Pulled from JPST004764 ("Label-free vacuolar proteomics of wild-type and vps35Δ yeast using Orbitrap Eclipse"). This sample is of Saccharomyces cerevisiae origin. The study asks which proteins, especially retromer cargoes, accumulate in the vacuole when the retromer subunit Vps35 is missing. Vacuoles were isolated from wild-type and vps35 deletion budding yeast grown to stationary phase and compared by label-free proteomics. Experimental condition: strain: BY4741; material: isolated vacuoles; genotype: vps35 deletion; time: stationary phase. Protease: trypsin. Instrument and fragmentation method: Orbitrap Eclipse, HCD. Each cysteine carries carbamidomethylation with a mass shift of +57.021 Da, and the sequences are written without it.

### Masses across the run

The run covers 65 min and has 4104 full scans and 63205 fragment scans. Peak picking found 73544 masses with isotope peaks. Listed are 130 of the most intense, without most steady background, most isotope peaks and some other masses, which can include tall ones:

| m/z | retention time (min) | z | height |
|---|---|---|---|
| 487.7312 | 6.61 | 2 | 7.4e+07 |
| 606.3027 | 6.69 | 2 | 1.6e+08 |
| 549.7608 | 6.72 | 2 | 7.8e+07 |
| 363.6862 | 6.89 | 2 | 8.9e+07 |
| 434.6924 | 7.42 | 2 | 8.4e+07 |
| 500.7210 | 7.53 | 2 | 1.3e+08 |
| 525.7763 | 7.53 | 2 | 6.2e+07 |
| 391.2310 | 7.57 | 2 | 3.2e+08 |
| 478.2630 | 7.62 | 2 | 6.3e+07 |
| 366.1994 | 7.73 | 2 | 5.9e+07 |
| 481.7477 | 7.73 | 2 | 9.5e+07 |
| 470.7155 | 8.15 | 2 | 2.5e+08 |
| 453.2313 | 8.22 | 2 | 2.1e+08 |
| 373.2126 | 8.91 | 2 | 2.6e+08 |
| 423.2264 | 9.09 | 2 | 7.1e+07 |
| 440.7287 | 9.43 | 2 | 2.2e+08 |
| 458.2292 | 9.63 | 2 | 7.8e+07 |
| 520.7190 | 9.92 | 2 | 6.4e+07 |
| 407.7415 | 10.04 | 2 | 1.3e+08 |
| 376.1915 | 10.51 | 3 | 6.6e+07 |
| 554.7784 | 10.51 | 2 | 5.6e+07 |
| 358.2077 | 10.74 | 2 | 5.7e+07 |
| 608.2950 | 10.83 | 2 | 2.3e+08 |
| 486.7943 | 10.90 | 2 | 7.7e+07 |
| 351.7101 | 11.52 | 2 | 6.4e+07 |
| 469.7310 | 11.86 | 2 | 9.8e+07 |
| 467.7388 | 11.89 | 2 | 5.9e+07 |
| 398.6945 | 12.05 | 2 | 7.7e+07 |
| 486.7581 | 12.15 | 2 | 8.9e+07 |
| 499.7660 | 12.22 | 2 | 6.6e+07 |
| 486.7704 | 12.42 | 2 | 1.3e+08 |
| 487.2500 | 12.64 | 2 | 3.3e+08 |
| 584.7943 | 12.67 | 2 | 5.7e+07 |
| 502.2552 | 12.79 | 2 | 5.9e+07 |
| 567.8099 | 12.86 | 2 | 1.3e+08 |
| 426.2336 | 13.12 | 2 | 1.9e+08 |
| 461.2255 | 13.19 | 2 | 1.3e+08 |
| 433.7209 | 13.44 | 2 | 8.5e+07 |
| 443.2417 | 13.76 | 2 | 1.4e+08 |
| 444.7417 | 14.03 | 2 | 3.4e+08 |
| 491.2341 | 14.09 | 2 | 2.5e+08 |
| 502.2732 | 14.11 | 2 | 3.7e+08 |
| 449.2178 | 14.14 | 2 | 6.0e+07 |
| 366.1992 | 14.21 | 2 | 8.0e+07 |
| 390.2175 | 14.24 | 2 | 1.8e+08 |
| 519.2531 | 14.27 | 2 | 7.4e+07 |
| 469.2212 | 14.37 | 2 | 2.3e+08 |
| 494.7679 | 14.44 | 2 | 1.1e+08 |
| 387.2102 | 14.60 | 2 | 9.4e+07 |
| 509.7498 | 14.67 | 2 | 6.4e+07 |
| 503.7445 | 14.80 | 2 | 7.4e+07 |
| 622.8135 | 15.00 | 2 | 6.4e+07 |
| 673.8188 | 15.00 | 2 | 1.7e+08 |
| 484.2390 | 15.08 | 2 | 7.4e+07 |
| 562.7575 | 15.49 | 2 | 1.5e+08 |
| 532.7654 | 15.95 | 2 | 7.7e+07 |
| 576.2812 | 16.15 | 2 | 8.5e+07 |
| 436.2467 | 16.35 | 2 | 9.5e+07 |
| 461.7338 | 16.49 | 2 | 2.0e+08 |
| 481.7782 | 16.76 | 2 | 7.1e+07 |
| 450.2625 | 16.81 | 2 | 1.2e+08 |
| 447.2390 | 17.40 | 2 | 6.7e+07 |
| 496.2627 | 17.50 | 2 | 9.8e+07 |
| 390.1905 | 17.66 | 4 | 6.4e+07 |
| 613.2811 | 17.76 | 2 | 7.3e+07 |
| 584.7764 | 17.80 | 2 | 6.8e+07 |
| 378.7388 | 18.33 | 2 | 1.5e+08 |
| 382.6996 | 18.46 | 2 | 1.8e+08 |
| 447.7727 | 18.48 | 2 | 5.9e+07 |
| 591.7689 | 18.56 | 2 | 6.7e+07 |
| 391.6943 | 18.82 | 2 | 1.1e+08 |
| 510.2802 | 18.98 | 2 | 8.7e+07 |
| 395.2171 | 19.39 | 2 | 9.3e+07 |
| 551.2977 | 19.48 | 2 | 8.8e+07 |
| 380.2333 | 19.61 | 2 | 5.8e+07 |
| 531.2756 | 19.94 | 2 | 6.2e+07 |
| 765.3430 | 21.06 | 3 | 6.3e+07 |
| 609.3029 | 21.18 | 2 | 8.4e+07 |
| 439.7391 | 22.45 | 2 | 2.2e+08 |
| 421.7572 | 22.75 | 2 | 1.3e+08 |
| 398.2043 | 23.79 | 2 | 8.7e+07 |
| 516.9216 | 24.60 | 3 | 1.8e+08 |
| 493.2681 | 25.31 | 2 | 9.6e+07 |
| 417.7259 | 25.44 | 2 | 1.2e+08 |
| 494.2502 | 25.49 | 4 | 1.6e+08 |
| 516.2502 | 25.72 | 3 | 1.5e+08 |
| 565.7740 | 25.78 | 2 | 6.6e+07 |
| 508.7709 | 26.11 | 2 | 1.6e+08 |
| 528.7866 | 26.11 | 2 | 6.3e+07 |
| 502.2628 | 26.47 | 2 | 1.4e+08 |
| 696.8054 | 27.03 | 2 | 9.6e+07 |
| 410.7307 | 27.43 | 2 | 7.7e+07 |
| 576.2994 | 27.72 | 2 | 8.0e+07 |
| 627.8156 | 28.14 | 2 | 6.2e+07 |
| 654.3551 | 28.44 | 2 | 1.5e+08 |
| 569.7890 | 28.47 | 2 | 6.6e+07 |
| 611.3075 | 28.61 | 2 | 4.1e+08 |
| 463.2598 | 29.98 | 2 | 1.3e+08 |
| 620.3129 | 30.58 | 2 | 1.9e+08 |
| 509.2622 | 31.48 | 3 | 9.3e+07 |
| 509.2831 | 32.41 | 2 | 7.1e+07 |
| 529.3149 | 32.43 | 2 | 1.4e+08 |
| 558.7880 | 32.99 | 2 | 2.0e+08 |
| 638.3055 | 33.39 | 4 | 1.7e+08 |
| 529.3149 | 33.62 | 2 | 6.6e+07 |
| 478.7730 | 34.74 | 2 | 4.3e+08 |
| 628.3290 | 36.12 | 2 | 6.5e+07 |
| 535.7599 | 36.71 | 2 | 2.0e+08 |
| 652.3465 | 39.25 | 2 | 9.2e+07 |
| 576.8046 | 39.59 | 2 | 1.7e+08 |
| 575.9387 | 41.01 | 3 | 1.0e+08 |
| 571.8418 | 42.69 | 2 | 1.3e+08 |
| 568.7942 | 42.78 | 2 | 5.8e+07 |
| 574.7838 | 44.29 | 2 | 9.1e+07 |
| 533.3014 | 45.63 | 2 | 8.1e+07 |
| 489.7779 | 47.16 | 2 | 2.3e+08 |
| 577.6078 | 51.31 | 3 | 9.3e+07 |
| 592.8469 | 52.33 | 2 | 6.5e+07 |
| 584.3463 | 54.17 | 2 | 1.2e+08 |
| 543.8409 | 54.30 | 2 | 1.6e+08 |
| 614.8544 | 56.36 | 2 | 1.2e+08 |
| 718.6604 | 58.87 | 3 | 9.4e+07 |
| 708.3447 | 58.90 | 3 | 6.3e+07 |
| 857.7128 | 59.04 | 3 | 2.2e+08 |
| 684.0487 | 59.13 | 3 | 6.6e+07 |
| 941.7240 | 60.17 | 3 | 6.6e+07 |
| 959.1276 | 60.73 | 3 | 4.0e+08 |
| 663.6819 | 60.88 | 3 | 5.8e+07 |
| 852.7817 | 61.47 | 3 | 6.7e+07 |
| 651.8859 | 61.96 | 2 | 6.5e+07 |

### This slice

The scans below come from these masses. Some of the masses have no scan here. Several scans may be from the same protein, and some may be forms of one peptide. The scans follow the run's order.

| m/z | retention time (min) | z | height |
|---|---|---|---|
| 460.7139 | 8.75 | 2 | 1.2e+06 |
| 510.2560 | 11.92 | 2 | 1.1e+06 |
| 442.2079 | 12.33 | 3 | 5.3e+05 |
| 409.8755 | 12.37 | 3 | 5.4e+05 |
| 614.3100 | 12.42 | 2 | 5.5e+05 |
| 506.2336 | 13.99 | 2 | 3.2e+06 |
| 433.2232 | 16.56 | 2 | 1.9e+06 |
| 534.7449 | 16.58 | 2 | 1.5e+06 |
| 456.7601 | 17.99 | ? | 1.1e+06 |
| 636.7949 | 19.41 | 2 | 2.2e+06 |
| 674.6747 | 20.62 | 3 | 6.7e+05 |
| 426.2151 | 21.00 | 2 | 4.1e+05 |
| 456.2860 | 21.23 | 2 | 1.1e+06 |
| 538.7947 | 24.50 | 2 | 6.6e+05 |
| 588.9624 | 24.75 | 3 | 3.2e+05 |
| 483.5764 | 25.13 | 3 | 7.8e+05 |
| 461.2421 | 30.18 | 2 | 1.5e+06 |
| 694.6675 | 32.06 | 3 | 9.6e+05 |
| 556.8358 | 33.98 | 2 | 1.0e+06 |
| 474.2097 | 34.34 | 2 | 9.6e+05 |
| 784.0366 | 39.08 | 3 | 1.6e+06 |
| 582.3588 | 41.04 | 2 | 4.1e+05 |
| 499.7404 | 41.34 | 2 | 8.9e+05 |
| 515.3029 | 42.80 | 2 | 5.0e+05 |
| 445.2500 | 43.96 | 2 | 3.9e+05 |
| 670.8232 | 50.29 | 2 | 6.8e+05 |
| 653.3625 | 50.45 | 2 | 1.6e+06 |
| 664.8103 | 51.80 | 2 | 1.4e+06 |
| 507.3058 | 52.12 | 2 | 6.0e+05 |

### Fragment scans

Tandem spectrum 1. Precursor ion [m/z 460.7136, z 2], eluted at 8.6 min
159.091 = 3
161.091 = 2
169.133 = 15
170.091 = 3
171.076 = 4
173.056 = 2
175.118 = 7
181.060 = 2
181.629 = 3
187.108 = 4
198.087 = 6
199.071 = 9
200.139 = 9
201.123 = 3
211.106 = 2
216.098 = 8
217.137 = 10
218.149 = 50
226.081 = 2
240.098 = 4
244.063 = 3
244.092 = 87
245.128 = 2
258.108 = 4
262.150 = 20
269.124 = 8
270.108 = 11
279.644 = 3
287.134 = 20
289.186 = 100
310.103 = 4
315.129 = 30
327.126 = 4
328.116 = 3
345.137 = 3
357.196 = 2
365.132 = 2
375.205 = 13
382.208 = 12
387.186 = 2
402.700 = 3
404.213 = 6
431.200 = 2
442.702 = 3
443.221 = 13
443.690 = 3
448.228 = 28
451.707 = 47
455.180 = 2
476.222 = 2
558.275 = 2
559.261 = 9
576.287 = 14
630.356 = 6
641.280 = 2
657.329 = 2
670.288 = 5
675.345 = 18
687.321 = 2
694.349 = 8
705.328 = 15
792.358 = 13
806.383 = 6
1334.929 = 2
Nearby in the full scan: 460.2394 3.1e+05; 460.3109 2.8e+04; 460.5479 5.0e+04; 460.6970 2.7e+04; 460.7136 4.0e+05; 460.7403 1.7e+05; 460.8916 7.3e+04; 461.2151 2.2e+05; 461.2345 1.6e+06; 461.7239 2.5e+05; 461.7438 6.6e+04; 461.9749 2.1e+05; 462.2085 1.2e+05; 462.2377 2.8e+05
Shortlist:
- QSEQWSR | 99%
Protein: Nuclear protein STH1/NPS1 (STH1, P32597)
Matched peaks: 159.09 (immonium W), 175.12 (y1), 198.09 (b2-H2O), 199.07 (b2-NH3), 216.10 (b2), 262.15 (y2), 279.64 (y4-H2O++), 327.13 (b3-H2O), 328.12 (b3-NH3), 345.14 (b3), 431.20 (y3-NH3), 448.23 (y3), 451.71 (precursor-H2O++), 558.28 (y4-H2O), 559.26 (y4-NH3), 576.29 (y4), 687.32 (y5-H2O), 705.33 (y5), 792.36 (y6)

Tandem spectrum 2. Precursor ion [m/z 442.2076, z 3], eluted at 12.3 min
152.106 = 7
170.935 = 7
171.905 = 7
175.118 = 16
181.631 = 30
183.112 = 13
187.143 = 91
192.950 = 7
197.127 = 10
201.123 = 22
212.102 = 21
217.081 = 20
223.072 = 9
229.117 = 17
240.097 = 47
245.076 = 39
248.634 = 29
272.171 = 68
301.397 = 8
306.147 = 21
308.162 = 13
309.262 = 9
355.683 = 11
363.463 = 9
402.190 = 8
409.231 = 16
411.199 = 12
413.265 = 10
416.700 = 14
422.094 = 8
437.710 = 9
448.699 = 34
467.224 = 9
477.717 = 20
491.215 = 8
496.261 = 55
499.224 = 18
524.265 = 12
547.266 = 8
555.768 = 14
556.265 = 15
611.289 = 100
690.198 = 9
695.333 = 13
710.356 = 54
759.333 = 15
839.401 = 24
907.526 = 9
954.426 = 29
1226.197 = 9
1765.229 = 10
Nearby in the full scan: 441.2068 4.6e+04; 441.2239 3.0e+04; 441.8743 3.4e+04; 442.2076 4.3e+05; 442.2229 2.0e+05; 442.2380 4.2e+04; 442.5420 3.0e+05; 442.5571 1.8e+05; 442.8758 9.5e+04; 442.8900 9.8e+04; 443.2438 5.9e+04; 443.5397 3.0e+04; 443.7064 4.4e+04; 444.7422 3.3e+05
Shortlist:
- EQLDEVDSHPR | 99%
Protein: Nuclear protein STH1/NPS1 (STH1, P32597)
Matched peaks: 175.12 (y1), 201.12 (int(LD-CO)), 217.08 (int(DE-CO)), 229.12 (int(LD)), 240.10 (b2-H2O), 245.08 (int(DE)), 248.63 (y4++), 272.17 (y2), 306.15 (y5++), 355.68 (y6++), 409.23 (y3), 411.20 (y7-H2O++), 477.72 (y8++), 496.26 (y4), 611.29 (y5), 710.36 (y6), 839.40 (y7), 954.43 (y8)

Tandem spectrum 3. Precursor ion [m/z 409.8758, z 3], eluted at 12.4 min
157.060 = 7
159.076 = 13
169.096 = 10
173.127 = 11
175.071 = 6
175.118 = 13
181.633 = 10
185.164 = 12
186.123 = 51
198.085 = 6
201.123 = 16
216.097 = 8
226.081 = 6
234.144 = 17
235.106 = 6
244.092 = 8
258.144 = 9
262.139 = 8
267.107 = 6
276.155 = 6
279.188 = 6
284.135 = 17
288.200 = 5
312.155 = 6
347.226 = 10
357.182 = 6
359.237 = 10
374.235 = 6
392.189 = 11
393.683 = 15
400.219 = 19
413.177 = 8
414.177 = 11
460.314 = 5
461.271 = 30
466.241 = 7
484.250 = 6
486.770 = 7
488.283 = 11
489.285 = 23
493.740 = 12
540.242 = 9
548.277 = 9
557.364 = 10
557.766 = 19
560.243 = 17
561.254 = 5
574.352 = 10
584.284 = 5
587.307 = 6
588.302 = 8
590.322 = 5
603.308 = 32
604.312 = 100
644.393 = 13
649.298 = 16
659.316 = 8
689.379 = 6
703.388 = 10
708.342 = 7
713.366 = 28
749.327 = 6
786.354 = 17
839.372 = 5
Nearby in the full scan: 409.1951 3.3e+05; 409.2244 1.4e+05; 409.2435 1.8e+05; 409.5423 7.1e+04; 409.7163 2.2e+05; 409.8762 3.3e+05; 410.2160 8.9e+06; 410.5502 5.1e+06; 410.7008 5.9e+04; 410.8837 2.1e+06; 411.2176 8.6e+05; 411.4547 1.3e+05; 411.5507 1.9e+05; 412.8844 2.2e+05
Shortlist:
- LGASLHNQMEK | 90%
Protein: Nuclear protein STH1/NPS1 (STH1, P32597)
Matched peaks: 258.14 (y2-H2O), 276.16 (y2), 393.68 (y6++), 493.74 (y8++), 557.77 (y10++), 649.30 (y5), 786.35 (y6)

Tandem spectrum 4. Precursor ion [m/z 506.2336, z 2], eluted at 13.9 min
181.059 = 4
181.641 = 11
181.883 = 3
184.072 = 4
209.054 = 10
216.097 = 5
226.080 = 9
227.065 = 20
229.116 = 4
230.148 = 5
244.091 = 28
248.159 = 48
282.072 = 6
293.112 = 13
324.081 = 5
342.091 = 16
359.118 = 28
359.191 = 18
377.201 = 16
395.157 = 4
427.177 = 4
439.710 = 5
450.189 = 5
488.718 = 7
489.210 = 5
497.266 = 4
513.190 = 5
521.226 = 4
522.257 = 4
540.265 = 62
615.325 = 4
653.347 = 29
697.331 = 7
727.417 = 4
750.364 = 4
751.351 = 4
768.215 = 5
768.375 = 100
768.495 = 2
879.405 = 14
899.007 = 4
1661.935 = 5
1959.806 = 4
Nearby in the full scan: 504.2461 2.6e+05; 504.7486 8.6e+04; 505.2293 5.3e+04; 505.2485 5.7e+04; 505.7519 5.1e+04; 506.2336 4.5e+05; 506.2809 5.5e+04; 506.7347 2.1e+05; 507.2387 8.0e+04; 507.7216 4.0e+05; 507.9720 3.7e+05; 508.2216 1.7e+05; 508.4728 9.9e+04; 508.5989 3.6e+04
Shortlist:
- DQDIYETK | 99%
Protein: Nuclear protein STH1/NPS1 (STH1, P32597)
Matched peaks: 216.10 (a2), 226.08 (b2-H2O), 227.07 (b2-NH3), 229.12 (int(DI)), 230.15 (y2-H2O), 244.09 (b2), 248.16 (y2), 293.11 (int(YE)), 342.09 (b3-NH3), 359.12 (b3), 359.19 (y3-H2O), 377.20 (y3), 439.71 (y7-H2O++), 522.26 (y4-H2O), 540.27 (y4), 653.35 (y5), 750.36 (y6-H2O), 751.35 (y6-NH3), 768.38 (y6), 879.41 (y7-NH3)

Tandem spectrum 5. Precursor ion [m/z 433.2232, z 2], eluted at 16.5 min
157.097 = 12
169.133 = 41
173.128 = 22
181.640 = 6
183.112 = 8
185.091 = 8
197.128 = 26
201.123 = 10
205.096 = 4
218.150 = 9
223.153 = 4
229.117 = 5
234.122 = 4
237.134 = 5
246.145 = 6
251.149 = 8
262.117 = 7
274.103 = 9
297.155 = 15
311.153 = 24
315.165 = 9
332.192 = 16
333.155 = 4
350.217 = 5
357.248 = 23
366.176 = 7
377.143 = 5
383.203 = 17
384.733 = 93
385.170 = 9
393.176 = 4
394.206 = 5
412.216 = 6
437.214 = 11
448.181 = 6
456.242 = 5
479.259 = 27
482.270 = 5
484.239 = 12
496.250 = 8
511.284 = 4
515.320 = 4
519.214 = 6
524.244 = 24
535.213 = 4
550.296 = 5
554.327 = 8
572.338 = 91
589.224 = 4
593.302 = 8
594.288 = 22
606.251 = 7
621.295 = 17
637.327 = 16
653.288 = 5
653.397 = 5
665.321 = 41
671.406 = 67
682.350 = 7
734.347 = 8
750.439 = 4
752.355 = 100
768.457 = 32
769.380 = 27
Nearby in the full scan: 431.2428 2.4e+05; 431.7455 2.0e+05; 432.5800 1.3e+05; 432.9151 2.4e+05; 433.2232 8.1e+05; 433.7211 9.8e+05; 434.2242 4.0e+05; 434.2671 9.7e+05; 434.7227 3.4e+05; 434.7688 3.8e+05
Shortlist:
- ISADFNAK | 99%
Protein: Nuclear protein STH1/NPS1 (STH1, P32597)
Matched peaks: 173.13 (a2), 183.11 (b2-H2O), 201.12 (b2), 218.15 (y2), 274.10 (int(SAD)), 315.17 (y3-NH3), 332.19 (y3), 333.16 (int(FNA)), 377.14 (int(DFN)), 448.18 (int(ADFN)), 479.26 (y4), 594.29 (y5), 665.32 (y6), 734.35 (y7-H2O), 752.36 (y7)

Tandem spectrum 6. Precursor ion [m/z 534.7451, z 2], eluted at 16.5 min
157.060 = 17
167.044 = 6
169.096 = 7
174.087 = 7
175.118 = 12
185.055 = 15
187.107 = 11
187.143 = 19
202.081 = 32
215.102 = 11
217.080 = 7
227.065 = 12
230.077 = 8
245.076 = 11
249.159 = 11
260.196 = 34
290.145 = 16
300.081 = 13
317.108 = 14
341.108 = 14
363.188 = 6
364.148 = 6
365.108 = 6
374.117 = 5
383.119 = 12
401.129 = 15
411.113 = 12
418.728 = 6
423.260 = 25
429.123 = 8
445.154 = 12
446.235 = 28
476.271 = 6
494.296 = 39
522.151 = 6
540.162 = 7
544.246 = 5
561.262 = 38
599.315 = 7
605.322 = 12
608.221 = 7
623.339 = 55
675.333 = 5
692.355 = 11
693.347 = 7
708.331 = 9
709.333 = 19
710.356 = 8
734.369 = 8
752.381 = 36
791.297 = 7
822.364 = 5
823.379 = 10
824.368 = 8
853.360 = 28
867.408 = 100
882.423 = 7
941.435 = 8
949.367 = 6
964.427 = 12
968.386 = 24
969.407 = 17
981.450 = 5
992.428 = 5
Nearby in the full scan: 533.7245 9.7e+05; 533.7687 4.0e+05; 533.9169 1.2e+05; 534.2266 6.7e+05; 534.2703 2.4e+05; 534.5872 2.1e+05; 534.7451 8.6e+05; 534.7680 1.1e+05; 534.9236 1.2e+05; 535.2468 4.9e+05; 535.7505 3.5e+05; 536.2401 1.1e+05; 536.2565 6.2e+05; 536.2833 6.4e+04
Shortlist:
- SNDEEAYLK | 99%
Protein: Nuclear protein STH1/NPS1 (STH1, P32597)
Matched peaks: 174.09 (a2), 185.06 (b2-NH3), 202.08 (b2), 217.08 (int(DE-CO)), 227.07 (int(DE-H2O)), 230.08 (int(ND)), 245.08 (int(DE)), 260.20 (y2), 300.08 (b3-NH3), 317.11 (b3), 364.15 (int(EAY)), 374.12 (int(DEE)), 423.26 (y3), 429.12 (b4-NH3), 445.15 (int(DEEA)), 494.30 (y4), 623.34 (y5), 734.37 (y6-H2O), 752.38 (y6), 867.41 (y7), 964.43 (y8-NH3), 981.45 (y8)

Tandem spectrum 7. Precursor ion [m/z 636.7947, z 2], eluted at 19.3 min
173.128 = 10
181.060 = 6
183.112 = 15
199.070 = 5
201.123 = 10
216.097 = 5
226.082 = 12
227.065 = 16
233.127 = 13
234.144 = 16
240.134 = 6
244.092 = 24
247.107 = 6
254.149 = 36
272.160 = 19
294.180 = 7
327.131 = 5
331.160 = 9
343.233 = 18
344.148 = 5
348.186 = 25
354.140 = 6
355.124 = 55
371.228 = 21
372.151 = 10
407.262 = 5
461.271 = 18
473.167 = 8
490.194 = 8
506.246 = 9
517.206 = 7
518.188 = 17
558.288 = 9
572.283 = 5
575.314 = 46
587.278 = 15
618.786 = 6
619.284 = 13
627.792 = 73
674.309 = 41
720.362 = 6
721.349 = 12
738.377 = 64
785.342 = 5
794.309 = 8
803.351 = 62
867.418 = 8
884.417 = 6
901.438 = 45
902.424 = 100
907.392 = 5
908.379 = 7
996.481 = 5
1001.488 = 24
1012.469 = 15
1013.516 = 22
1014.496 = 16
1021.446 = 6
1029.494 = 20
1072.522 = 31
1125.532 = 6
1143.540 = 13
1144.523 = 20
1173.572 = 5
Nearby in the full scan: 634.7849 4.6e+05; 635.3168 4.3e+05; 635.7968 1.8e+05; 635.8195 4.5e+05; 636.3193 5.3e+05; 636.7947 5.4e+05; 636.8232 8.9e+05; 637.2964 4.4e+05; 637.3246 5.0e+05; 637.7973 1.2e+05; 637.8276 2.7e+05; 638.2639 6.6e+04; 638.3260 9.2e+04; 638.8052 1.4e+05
Shortlist:
- QDQYYNLNSK | 99%
Protein: Protein PNS1 (PNS1, Q12412)
Matched peaks: 216.10 (a2), 226.08 (b2-H2O), 227.07 (b2-NH3), 234.14 (y2), 244.09 (b2), 327.13 (int(YY)), 331.16 (y3-NH3), 348.19 (y3), 354.14 (b3-H2O), 355.12 (b3-NH3), 372.15 (b3), 461.27 (y4), 506.25 (y8-H2O++), 517.21 (b4-H2O), 518.19 (b4-NH3), 558.29 (y5-NH3), 575.31 (y5), 627.79 (precursor-H2O++), 720.36 (y6-H2O), 721.35 (y6-NH3), 738.38 (y6), 794.31 (b6-H2O), 884.42 (y7-NH3), 901.44 (y7), 907.39 (b7-H2O), 908.38 (b7-NH3), 1012.47 (y8-NH3), 1029.49 (y8), 1144.52 (y9)

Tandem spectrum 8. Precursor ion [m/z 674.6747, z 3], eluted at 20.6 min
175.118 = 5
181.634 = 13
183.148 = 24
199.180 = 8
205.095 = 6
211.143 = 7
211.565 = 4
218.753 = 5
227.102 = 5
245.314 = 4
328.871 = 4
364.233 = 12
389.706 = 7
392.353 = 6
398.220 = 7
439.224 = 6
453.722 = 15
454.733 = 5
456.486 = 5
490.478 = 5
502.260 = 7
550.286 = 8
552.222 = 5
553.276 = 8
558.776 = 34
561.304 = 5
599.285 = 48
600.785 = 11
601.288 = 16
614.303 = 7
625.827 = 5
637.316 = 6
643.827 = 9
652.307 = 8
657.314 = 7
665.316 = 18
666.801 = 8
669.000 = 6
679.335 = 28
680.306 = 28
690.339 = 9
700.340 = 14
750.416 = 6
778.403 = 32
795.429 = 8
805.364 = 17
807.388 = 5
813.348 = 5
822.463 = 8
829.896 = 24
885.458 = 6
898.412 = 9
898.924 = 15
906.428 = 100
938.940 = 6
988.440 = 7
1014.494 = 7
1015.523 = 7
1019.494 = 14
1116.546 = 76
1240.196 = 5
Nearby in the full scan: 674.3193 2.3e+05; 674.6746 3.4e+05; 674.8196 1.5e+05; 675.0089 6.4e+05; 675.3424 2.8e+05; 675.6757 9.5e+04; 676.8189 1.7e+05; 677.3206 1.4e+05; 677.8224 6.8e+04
Shortlist:
- ILHGEEVQPITDEEREK | 99%
Protein: Nuclear protein STH1/NPS1 (STH1, P32597)
Matched peaks: 183.15 (int(PI-CO)), 199.18 (a2), 211.14 (int(PI)), 364.23 (b3), 389.71 (b7++), 502.26 (b9++), 550.29 (b10-NH3++), 558.78 (y9++), 561.30 (y4), 599.29 (y15+++), 669.00 (precursor-NH3+++), 679.34 (b6), 690.34 (y5), 778.40 (b7), 805.36 (y6), 829.90 (y14++), 898.41 (y15++), 1019.49 (y8), 1116.55 (y9)

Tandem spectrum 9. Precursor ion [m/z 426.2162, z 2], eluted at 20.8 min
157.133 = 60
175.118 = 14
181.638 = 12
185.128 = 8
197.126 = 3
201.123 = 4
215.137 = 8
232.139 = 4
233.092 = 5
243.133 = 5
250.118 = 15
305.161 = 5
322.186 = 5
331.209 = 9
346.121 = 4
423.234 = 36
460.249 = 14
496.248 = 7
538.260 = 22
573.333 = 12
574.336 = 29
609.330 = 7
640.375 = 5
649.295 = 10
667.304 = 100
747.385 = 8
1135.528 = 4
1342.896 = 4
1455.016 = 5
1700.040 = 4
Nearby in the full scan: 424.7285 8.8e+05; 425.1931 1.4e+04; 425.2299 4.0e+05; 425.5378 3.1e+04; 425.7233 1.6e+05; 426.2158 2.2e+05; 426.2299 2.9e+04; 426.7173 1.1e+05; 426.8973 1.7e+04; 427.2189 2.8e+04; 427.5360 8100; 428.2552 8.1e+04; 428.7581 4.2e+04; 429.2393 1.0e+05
Shortlist:
- AIEDTFR | 99%
Protein: Nuclear protein STH1/NPS1 (STH1, P32597)
Matched peaks: 157.13 (a2), 175.12 (y1), 185.13 (b2), 215.14 (int(IE-CO)), 243.13 (int(IE)), 305.16 (y2-NH3), 322.19 (y2), 346.12 (int(EDT)), 423.23 (y3), 538.26 (y4), 649.30 (y5-H2O), 667.30 (y5)

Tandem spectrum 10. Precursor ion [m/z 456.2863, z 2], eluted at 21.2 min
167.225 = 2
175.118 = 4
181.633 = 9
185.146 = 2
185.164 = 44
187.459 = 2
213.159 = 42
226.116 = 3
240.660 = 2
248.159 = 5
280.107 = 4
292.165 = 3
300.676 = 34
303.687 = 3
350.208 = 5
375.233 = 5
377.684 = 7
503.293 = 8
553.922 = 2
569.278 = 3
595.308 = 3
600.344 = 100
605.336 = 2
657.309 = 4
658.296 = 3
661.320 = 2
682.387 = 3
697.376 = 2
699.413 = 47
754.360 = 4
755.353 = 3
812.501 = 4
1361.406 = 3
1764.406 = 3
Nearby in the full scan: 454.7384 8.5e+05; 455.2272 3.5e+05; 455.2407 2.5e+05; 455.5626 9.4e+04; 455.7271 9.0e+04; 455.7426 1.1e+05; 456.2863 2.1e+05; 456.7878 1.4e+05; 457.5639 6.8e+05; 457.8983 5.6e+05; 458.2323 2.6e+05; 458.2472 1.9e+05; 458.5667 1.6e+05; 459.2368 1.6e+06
Shortlist:
- VIVPQTVR | 99%
Protein: Nuclear protein STH1/NPS1 (STH1, P32597)
Matched peaks: 175.12 (y1), 185.16 (a2), 213.16 (b2), 226.12 (int(PQ)), 292.17 (y5-NH3++), 300.68 (y5++), 350.21 (y6++), 375.23 (y3), 503.29 (y4), 600.34 (y5), 682.39 (y6-NH3), 699.41 (y6), 812.50 (y7)

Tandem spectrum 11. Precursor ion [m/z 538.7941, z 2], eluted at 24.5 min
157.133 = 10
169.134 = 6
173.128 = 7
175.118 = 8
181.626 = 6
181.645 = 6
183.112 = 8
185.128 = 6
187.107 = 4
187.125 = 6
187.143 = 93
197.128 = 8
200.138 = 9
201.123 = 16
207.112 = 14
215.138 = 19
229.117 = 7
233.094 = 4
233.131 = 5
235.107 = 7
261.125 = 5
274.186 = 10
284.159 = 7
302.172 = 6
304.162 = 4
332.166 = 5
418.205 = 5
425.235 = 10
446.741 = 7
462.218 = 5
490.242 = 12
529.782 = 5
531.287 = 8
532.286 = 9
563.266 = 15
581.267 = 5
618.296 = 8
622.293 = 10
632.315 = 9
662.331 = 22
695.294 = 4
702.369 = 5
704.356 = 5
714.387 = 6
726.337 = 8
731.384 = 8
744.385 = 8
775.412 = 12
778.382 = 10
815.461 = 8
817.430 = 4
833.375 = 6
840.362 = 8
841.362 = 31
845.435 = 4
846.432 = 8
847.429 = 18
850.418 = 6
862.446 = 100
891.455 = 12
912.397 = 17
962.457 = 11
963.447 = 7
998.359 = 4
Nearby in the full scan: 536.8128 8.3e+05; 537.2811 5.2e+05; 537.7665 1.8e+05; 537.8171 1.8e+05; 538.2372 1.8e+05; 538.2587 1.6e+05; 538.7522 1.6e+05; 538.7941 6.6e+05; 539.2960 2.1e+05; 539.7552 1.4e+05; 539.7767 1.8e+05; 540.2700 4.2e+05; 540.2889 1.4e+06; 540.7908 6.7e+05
Shortlist:
- TISIVTAEDK | 99%
Protein: Nuclear protein STH1/NPS1 (STH1, P32597)
Matched peaks: 173.13 (int(IS-CO)), 183.11 (int(IS-H2O)), 187.14 (a2), 197.13 (b2-H2O), 201.12 (int(IS)), 215.14 (b2), 284.16 (b3-H2O), 302.17 (b3), 462.22 (y4), 529.78 (precursor-H2O++), 563.27 (y5), 662.33 (y6), 775.41 (y7), 815.46 (b8), 845.44 (y8-NH3), 862.45 (y8)

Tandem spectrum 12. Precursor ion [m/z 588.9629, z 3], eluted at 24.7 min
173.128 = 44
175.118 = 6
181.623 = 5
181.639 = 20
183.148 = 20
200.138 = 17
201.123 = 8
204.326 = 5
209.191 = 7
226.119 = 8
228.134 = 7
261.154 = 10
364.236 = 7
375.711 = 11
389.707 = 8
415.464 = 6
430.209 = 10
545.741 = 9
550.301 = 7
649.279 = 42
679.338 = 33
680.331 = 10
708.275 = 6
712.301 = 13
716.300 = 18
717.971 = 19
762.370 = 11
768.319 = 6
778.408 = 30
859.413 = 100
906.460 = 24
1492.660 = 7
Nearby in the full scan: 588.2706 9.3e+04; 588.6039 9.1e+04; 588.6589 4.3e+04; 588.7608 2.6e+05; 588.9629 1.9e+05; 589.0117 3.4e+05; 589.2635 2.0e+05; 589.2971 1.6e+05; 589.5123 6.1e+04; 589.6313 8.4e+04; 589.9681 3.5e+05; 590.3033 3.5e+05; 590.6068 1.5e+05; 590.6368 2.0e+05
Compared with scan 8, this peptide measures about 257.14 Da lighter. Shared peaks include scan 8's b3, b6, b7 and b7++. Moved by the same mass, divided by the ion's charge: scan 8's y8 to 762.37 (y6 here), y9 to 859.41 (y7 here), y9++ to 430.21 (y7++ here).
Shortlist:
- ILHGEEVQPITDEER | 99%
Protein: Nuclear protein STH1/NPS1 (STH1, P32597)
Matched peaks: 175.12 (y1), 200.14 (int(VQ-CO)), 226.12 (int(QP)), 228.13 (int(VQ)), 364.24 (b3), 389.71 (b7++), 430.21 (y7++), 550.30 (b5), 649.28 (y5), 679.34 (b6), 762.37 (y6), 778.41 (b7), 859.41 (y7), 906.46 (b8)

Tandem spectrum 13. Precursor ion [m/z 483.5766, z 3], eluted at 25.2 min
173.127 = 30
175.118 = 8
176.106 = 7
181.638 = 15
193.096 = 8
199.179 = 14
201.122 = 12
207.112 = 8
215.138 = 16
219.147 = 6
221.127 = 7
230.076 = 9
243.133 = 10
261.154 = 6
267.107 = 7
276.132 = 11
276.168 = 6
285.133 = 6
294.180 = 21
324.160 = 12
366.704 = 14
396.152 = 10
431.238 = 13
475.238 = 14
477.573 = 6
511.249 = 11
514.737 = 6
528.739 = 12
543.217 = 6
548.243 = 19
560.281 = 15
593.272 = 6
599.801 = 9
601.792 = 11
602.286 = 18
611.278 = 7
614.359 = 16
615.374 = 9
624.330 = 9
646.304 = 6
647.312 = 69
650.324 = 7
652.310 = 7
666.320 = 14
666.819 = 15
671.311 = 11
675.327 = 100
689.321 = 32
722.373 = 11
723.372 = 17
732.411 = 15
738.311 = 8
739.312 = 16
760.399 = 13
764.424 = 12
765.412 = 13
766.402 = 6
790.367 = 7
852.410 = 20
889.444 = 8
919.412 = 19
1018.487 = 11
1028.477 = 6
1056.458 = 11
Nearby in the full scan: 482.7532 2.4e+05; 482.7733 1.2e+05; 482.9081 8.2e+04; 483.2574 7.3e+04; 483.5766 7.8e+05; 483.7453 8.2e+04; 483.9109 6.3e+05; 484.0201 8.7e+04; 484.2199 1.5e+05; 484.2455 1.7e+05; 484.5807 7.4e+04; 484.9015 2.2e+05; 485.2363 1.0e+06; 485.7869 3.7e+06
Shortlist:
- VFREDIEEHFK | 99%
Protein: Nuclear protein STH1/NPS1 (STH1, P32597)
Matched peaks: 215.14 (int(IE-CO)), 219.15 (a2), 243.13 (int(IE)), 267.11 (int(EH)), 276.17 (y2-H2O), 285.13 (int(HF)), 294.18 (y2), 324.16 (b5++), 396.15 (int(EEH)), 431.24 (y3), 477.57 (precursor-H2O+++), 514.74 (y8-H2O++), 543.22 (int(EEHF)), 548.24 (int(FRED)), 560.28 (y4), 593.27 (y9-NH3++), 601.79 (y9++), 647.31 (b5), 666.32 (y10-H2O++), 666.82 (y10-NH3++), 671.31 (y5-H2O), 675.33 (y10++), 689.32 (y5), 760.40 (b6), 889.44 (b7), 1018.49 (b8)

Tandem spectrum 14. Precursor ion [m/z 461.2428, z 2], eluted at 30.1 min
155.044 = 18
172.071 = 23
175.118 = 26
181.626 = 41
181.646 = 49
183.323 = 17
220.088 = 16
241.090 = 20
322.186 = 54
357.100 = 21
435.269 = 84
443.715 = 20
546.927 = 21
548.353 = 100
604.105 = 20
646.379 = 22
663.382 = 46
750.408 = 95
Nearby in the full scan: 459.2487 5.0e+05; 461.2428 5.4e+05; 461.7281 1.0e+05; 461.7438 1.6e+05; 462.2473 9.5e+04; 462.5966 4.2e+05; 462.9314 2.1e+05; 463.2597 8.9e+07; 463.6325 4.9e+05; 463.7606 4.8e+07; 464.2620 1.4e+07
Shortlist:
- GNSDLLFR | 99%
Protein: Nuclear protein STH1/NPS1 (STH1, P32597)
Matched peaks: 155.04 (b2-NH3), 172.07 (b2), 175.12 (y1), 241.09 (b3-H2O), 322.19 (y2), 357.10 (b4-NH3), 435.27 (y3), 548.35 (y4), 663.38 (y5), 750.41 (y6)

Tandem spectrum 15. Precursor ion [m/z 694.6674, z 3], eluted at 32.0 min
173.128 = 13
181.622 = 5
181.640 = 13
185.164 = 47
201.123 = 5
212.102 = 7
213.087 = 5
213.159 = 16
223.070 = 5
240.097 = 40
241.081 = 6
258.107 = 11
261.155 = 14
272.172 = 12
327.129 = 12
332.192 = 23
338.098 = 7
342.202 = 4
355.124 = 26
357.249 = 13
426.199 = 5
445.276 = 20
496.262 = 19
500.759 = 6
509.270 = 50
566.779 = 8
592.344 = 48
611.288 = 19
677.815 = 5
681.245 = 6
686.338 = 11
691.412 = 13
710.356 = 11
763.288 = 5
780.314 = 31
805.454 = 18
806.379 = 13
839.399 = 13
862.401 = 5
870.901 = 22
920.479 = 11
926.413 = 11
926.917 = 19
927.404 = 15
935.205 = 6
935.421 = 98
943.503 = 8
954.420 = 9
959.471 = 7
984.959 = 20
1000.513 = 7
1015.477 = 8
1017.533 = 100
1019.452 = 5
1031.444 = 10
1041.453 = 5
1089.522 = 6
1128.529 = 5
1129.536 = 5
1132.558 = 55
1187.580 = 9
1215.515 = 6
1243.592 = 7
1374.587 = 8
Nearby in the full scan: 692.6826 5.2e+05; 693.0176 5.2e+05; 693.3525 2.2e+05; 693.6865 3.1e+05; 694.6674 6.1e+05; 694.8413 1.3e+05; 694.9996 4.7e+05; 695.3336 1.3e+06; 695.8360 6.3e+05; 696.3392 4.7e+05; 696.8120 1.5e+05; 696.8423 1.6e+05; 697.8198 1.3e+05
Compared with scan 2, the neutral mass is about 757.38 Da heavier. Recurring here: scan 2's y2, y4, y5, y6, y7 and y8.
Shortlist:
- LVEEMREQLDEVDSHPR | 99%
Protein: Nuclear protein STH1/NPS1 (STH1, P32597)
Matched peaks: 185.16 (a2), 213.16 (b2), 272.17 (y2), 342.20 (b3), 496.26 (y4), 611.29 (y5), 677.82 (b11-H2O++), 710.36 (y6), 806.38 (y13++), 839.40 (y7), 870.90 (y14++), 926.41 (y15-H2O++), 926.92 (y15-H2O++ isotope), 935.42 (y15++), 954.42 (y8), 984.96 (y16++), 1015.48 (b8), 1243.59 (b10)
Probably mixed in: EQDPDNVFLANK/2 at m/z 695.34, with 258.11 (b2), 261.16 (y2), 332.19 (y3), 445.28 (y4), 592.34 (y5), 691.41 (y6), 805.45 (y7), 920.48 (y8), 1017.53 (y9), 1132.56 (y10)

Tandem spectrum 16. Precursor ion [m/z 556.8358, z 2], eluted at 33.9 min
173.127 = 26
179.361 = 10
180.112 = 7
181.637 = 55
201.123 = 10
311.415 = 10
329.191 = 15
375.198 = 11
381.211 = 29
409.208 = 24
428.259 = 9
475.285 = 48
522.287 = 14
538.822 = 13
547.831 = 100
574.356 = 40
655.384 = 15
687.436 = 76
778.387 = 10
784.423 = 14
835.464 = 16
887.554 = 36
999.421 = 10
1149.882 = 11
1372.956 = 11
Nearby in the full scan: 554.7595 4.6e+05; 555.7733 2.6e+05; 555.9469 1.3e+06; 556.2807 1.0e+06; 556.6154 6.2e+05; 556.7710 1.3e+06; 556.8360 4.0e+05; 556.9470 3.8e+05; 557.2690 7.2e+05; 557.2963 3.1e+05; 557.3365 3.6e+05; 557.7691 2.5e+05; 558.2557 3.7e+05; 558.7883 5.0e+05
Shortlist:
- QPSILVGGTLK | 90%
Protein: Nuclear protein STH1/NPS1 (STH1, P32597) (or a close relative)
Matched peaks: 173.13 (int(SI-CO)), 201.12 (int(SI)), 409.21 (b4-NH3), 475.29 (y5), 522.29 (b5-NH3), 547.83 (precursor-H2O++), 574.36 (y6), 687.44 (y7), 835.46 (b9-H2O), 887.55 (y9)

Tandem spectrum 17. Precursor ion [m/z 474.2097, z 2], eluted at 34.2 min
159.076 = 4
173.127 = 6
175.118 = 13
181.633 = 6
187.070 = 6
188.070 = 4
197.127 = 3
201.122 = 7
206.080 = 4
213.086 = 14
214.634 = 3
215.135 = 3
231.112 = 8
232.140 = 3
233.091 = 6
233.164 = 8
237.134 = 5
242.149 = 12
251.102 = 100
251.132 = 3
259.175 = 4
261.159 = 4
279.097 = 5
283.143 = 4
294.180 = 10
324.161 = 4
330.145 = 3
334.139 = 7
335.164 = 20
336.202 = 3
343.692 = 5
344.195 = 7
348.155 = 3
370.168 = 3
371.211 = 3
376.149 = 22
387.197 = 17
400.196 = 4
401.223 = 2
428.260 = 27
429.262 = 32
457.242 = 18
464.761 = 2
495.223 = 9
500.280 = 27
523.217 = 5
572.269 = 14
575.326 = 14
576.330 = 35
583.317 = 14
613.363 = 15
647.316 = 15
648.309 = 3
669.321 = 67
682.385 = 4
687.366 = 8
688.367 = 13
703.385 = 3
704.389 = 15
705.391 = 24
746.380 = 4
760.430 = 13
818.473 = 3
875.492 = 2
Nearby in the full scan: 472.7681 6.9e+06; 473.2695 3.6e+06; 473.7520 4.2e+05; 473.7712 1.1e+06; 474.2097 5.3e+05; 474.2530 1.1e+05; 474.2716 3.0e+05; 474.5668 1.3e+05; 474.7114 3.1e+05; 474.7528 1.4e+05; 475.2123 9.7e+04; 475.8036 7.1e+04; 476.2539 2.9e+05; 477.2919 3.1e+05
Shortlist:
- DYPDYFK | 85%
- none of these | 15%
Protein: Nuclear protein STH1/NPS1 (STH1, P32597)
Matched peaks: 251.10 (a2), 279.10 (b2), 294.18 (y2), 335.16 (y5++), 348.16 (a3), 376.15 (b3), 457.24 (y3), 523.22 (int(PDYF)), 572.27 (y4), 669.32 (y5)

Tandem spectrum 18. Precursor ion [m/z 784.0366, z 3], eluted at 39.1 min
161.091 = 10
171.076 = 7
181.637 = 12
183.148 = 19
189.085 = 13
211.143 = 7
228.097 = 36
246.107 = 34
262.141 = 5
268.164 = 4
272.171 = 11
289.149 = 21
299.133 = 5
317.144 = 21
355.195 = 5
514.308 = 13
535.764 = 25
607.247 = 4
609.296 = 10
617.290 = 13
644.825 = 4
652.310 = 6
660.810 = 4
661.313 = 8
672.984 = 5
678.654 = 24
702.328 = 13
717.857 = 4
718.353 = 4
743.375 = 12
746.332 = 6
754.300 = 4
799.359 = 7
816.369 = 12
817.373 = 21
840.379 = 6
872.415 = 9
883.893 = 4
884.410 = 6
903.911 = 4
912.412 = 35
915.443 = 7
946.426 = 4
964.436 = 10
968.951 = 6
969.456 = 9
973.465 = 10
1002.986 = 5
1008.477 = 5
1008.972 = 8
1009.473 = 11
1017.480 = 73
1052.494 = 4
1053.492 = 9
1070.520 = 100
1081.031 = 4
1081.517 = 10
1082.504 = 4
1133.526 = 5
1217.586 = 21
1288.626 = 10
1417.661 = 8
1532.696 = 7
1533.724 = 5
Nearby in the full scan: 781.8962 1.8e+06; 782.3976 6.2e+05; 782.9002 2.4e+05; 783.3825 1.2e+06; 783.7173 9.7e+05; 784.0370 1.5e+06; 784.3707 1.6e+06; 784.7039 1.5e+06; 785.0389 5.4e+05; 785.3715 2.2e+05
Shortlist:
- TSGAPIGSFDEAFPTENDNKPR | 99%
Protein: Protein PNS1 (PNS1, Q12412)
Matched peaks: 161.09 (a2), 171.08 (b2-H2O), 183.15 (int(PI-CO)), 189.09 (b2), 211.14 (int(PI)), 228.10 (b3-H2O), 246.11 (b3), 268.16 (int(PIG)), 272.17 (y2), 289.15 (a4), 299.13 (b4-H2O), 317.14 (b4), 355.20 (int(PIGS)), 514.31 (y4), 535.76 (y9++), 609.30 (y10++), 617.29 (int(PIGSFD)), 702.33 (y19+++), 743.38 (y6), 840.38 (y14++), 872.42 (y7), 883.89 (y15++), 912.41 (y16++), 968.95 (y17++), 969.46 (y17++ isotope), 973.47 (y8), 1008.48 (y18-H2O++), 1008.97 (y18-NH3++), 1009.47 (y18-NH3++ isotope), 1017.48 (y18++), 1053.49 (y9-NH3), 1070.52 (y9), 1081.52 (y20++), 1217.59 (y10), 1288.63 (y11), 1417.66 (y12), 1532.70 (y13)

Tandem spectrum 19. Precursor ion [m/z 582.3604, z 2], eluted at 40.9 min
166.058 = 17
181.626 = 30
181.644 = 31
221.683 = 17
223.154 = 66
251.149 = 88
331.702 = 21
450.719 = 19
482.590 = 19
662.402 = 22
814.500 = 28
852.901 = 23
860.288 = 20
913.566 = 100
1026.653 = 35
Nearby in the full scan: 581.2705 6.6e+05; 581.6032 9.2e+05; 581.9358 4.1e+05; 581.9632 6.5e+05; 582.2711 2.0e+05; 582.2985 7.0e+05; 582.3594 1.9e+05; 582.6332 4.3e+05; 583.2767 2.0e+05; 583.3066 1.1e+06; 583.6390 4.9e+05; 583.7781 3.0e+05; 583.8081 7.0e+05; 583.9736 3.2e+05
Shortlist:
- HLVALQLLEK | 90%
Protein: Nuclear protein STH1/NPS1 (STH1, P32597)
Matched peaks: 223.15 (a2), 251.15 (b2), 331.70 (b6++), 662.40 (b6), 814.50 (y7), 913.57 (y8), 1026.65 (y9)

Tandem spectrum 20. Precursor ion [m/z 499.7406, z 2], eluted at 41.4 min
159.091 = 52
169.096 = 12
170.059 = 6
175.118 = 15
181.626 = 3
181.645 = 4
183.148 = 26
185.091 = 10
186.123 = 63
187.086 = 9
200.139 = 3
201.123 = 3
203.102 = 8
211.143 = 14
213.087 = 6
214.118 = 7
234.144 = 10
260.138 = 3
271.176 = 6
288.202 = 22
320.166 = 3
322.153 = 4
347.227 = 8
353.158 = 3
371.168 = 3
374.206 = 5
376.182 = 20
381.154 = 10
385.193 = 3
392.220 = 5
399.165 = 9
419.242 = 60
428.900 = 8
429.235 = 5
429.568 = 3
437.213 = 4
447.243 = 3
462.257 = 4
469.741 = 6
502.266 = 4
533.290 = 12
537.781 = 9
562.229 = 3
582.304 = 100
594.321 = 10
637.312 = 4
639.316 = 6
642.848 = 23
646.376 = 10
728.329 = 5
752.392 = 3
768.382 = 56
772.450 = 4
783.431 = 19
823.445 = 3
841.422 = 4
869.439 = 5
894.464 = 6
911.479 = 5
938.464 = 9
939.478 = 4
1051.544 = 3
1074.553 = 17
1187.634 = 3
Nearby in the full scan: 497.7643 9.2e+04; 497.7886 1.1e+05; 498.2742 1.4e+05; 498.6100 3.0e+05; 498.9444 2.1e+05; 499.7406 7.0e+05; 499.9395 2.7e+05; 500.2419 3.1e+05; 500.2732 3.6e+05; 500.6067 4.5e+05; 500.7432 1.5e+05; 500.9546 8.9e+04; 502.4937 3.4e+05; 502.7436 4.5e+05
Shortlist:
- ETWYMLR | 99%
Protein: Protein PNS1 (PNS1, Q12412)
Matched peaks: 159.09 (immonium W), 175.12 (y1), 203.10 (a2), 213.09 (b2-H2O), 271.18 (y2-NH3), 288.20 (y2), 376.18 (y5-NH3++), 399.17 (b3-H2O), 419.24 (y3), 562.23 (b4-H2O), 582.30 (y4), 768.38 (y5), 869.44 (y6)

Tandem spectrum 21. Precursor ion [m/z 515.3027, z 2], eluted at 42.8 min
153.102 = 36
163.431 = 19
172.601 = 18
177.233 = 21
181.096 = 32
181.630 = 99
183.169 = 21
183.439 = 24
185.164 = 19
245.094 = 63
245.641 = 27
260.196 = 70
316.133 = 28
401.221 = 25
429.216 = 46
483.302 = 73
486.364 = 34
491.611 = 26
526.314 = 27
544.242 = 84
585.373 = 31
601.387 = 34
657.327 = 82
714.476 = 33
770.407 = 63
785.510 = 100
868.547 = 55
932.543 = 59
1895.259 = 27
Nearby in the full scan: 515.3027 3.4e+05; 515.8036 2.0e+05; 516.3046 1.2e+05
Shortlist:
- PM(ox)AIDIILK | 99%
Protein: Nuclear protein STH1/NPS1 (STH1, P32597)
Matched peaks: 181.10 (b2-CH4SO), 245.09 (b2), 260.20 (y2), 316.13 (b3), 401.22 (a4), 429.22 (b4), 483.30 (precursor-CH4SO++), 486.36 (y4), 544.24 (b5), 601.39 (y5), 657.33 (b6), 714.48 (y6), 770.41 (b7), 785.51 (y7), 868.55 (y8-CH4SO), 932.54 (y8)

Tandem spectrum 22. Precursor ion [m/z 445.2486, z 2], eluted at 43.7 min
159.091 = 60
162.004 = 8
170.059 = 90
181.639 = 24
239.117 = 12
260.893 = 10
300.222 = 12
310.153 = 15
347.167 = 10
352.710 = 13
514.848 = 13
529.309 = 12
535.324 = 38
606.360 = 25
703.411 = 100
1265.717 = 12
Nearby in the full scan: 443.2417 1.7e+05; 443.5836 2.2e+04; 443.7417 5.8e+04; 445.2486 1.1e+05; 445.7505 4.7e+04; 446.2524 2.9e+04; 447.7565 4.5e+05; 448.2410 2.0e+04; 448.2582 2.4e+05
Shortlist:
- WPAFGALK | 90%
Protein: Protein PNS1 (PNS1, Q12412)
Matched peaks: 159.09 (immonium W), 535.32 (y5), 606.36 (y6), 703.41 (y7)

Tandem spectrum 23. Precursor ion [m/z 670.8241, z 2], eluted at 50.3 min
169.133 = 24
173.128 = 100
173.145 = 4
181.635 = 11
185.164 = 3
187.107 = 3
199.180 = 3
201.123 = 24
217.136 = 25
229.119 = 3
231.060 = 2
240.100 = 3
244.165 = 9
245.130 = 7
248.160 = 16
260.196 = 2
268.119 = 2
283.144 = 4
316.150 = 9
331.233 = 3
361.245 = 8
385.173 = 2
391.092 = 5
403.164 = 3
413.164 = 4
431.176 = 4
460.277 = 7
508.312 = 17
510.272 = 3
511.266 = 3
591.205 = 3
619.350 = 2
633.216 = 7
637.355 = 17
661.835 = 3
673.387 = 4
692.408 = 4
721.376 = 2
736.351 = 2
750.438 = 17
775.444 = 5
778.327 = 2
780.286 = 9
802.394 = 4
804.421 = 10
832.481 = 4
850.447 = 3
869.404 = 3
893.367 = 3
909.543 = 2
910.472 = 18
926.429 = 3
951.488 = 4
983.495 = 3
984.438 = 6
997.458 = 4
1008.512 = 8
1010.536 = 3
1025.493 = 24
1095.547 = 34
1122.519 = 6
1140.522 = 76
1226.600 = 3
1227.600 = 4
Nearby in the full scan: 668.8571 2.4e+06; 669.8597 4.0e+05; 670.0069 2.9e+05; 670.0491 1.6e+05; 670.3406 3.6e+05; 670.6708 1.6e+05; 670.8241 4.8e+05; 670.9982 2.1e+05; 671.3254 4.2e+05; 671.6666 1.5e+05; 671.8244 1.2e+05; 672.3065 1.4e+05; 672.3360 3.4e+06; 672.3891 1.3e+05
Shortlist:
- SLDDCLEFITK | 99%
Protein: Nuclear protein STH1/NPS1 (STH1, P32597)
Matched peaks: 173.13 (a2), 201.12 (b2), 229.12 (int(LD)), 231.06 (int(DD)), 248.16 (y2), 316.15 (b3), 361.25 (y3), 391.09 (int(DDC)), 403.16 (int(CLE)), 413.16 (b4-H2O), 431.18 (b4), 508.31 (y4), 591.21 (b5), 619.35 (y5-H2O), 637.36 (y5), 750.44 (y6), 910.47 (y7), 1025.49 (y8), 1122.52 (y9-H2O), 1140.52 (y9)

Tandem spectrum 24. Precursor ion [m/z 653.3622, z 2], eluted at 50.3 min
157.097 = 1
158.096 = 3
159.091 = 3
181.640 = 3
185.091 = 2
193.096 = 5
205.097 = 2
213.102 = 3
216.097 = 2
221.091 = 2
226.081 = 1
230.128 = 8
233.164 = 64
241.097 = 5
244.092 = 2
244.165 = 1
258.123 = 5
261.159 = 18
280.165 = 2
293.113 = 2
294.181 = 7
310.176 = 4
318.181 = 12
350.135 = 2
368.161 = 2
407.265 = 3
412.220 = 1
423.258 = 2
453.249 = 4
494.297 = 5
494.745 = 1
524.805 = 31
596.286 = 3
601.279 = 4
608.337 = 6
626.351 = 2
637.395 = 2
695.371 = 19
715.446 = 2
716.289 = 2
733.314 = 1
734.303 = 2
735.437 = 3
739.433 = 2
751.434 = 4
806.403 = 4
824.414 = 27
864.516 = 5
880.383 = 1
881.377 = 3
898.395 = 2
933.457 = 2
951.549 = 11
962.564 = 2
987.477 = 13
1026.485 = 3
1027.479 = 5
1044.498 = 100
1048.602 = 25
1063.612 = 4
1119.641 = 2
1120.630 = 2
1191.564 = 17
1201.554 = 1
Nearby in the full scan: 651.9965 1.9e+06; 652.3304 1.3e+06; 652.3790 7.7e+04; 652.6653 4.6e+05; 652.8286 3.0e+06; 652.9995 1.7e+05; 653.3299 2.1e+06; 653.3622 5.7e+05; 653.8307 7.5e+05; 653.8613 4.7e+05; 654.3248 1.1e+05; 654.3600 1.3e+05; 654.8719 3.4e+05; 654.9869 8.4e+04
Shortlist:
- WAPSLNTIIYK | 99%
Protein: Nuclear protein STH1/NPS1 (STH1, P32597)
Matched peaks: 159.09 (immonium W), 230.13 (a2), 258.12 (b2), 310.18 (y2), 412.22 (int(PSLN)), 423.26 (y3), 524.81 (y9++), 626.35 (int(PSLNTI)), 637.40 (y5), 751.43 (y6), 864.52 (y7), 951.55 (y8), 1048.60 (y9), 1119.64 (y10)
Probably mixed in: LFGYESNSLFK/2 at m/z 652.83, with 261.16 (b2), 294.18 (y2), 318.18 (b3), 407.27 (y3), 494.30 (y4), 608.34 (y5), 695.37 (y6), 824.41 (y7), 898.40 (b8), 987.48 (y8), 1044.50 (y9), 1191.56 (y10)

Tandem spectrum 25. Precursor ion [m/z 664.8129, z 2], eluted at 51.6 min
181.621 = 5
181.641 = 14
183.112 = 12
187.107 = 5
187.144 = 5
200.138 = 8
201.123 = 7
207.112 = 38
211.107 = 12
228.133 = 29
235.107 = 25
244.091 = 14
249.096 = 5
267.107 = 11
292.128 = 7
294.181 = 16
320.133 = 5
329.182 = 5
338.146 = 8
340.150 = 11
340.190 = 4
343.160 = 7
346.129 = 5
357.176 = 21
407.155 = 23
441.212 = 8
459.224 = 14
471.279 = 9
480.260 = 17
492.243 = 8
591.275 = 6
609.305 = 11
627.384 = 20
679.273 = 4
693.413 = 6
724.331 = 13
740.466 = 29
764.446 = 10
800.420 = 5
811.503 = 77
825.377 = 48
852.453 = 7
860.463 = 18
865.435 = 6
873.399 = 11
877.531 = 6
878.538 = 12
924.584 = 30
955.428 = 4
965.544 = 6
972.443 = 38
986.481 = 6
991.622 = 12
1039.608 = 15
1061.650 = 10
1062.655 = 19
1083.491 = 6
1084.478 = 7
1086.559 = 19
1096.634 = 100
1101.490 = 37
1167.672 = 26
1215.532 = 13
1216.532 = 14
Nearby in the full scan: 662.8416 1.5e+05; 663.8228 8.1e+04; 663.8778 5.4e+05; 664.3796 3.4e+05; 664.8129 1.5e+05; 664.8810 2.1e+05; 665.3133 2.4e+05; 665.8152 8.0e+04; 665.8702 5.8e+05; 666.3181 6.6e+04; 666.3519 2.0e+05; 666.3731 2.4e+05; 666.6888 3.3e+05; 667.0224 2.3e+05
Shortlist:
- LNEFTDEWFK | 99%
Protein: Nuclear protein STH1/NPS1 (STH1, P32597)
Matched peaks: 200.14 (a2), 211.11 (b2-NH3), 228.13 (b2), 294.18 (y2), 329.18 (a3), 340.15 (b3-NH3), 357.18 (b3), 480.26 (y3), 609.31 (y4), 724.33 (y5), 825.38 (y6), 972.44 (y7), 1101.49 (y8), 1215.53 (y9), 1216.53 (y9 isotope)

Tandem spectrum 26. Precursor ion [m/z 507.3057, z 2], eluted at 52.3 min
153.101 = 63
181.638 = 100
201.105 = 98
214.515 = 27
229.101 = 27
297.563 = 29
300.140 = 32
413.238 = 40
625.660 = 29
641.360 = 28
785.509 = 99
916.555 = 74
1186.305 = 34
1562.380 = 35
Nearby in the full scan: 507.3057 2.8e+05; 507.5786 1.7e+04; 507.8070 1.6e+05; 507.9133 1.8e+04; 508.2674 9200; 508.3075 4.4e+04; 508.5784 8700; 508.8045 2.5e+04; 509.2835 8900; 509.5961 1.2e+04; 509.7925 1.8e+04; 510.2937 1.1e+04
Compared with scan 21, the neutral mass is about 15.99 Da lighter. The peaks in common include that scan's y7. Shifted by that mass: that scan's b2 to 229.10, b3 to 300.14, y8 to 916.56.
Shortlist:
- PMAIDIILK | 80%
- none of these | 20%
Protein: Nuclear protein STH1/NPS1 (STH1, P32597), if the peptide is right
Matched peaks: 201.11 (a2), 229.10 (b2), 300.14 (b3), 413.24 (int(AIDI)), 785.51 (y7), 916.56 (y8)

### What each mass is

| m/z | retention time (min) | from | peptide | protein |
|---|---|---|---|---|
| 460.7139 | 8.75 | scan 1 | QSEQWSR | STH1 |
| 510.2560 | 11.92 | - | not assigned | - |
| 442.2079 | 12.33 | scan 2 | EQLDEVDSHPR | STH1 |
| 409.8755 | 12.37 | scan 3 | LGASLHNQMEK | STH1 |
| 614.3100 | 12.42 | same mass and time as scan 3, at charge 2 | LGASLHNQMEK | STH1 |
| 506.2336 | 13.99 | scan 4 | DQDIYETK | STH1 |
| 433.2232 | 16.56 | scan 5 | ISADFNAK | STH1 |
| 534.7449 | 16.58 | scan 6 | SNDEEAYLK | STH1 |
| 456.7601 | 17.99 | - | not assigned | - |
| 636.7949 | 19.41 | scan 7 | QDQYYNLNSK | PNS1 |
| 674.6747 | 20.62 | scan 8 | ILHGEEVQPITDEEREK | STH1 |
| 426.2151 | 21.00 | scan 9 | AIEDTFR | STH1 |
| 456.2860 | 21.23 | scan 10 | VIVPQTVR | STH1 |
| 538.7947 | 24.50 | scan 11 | TISIVTAEDK | STH1 |
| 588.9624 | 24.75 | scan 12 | ILHGEEVQPITDEER | STH1 |
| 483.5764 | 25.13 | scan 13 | VFREDIEEHFK | STH1 |
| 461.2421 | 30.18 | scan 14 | GNSDLLFR | STH1 |
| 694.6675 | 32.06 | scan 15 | LVEEMREQLDEVDSHPR | STH1 |
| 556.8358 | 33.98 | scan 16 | QPSILVGGTLK | STH1 (or a close relative) |
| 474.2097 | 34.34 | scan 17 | DYPDYFK | STH1 |
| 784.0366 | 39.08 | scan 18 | TSGAPIGSFDEAFPTENDNKPR | PNS1 |
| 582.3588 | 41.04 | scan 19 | HLVALQLLEK | STH1 |
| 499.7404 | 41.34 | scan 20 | ETWYMLR | PNS1 |
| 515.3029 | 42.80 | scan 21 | PM(ox)AIDIILK | STH1 |
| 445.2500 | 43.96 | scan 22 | WPAFGALK | PNS1 |
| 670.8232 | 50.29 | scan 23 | SLDDCLEFITK | STH1 |
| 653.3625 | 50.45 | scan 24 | WAPSLNTIIYK | STH1 |
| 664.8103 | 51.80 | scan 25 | LNEFTDEWFK | STH1 |
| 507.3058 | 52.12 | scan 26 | PMAIDIILK (uncertain) | STH1, if the peptide is right |

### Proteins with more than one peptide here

- Scans 1, 2, 3, 4, 5, 6, 8, 9, 10, 11, 12, 13, 14, 15, 16, 17, 19, 21, 23, 24 and 25: 21 peptides of Nuclear protein STH1/NPS1 (STH1, P32597). These scans cover residues 78-84, 89-96, 118-127, 161-168, 217-227, 295-302, 338-344, 354-364, 383-391, 428-444, 461-471, 541-551, 781-788, 1031-1041, 1154-1163, 1258-1274, 1286-1292, 1297-1305 and 1346-1355 of its 1359 residues. 1 of the peptides could also come from a close relative. Scan 26 may belong here too.
- Scans 7, 18, 20 and 22: 4 peptides of Protein PNS1 (PNS1, Q12412). These scans cover residues 46-77, 323-330 and 416-422 of its 539 residues.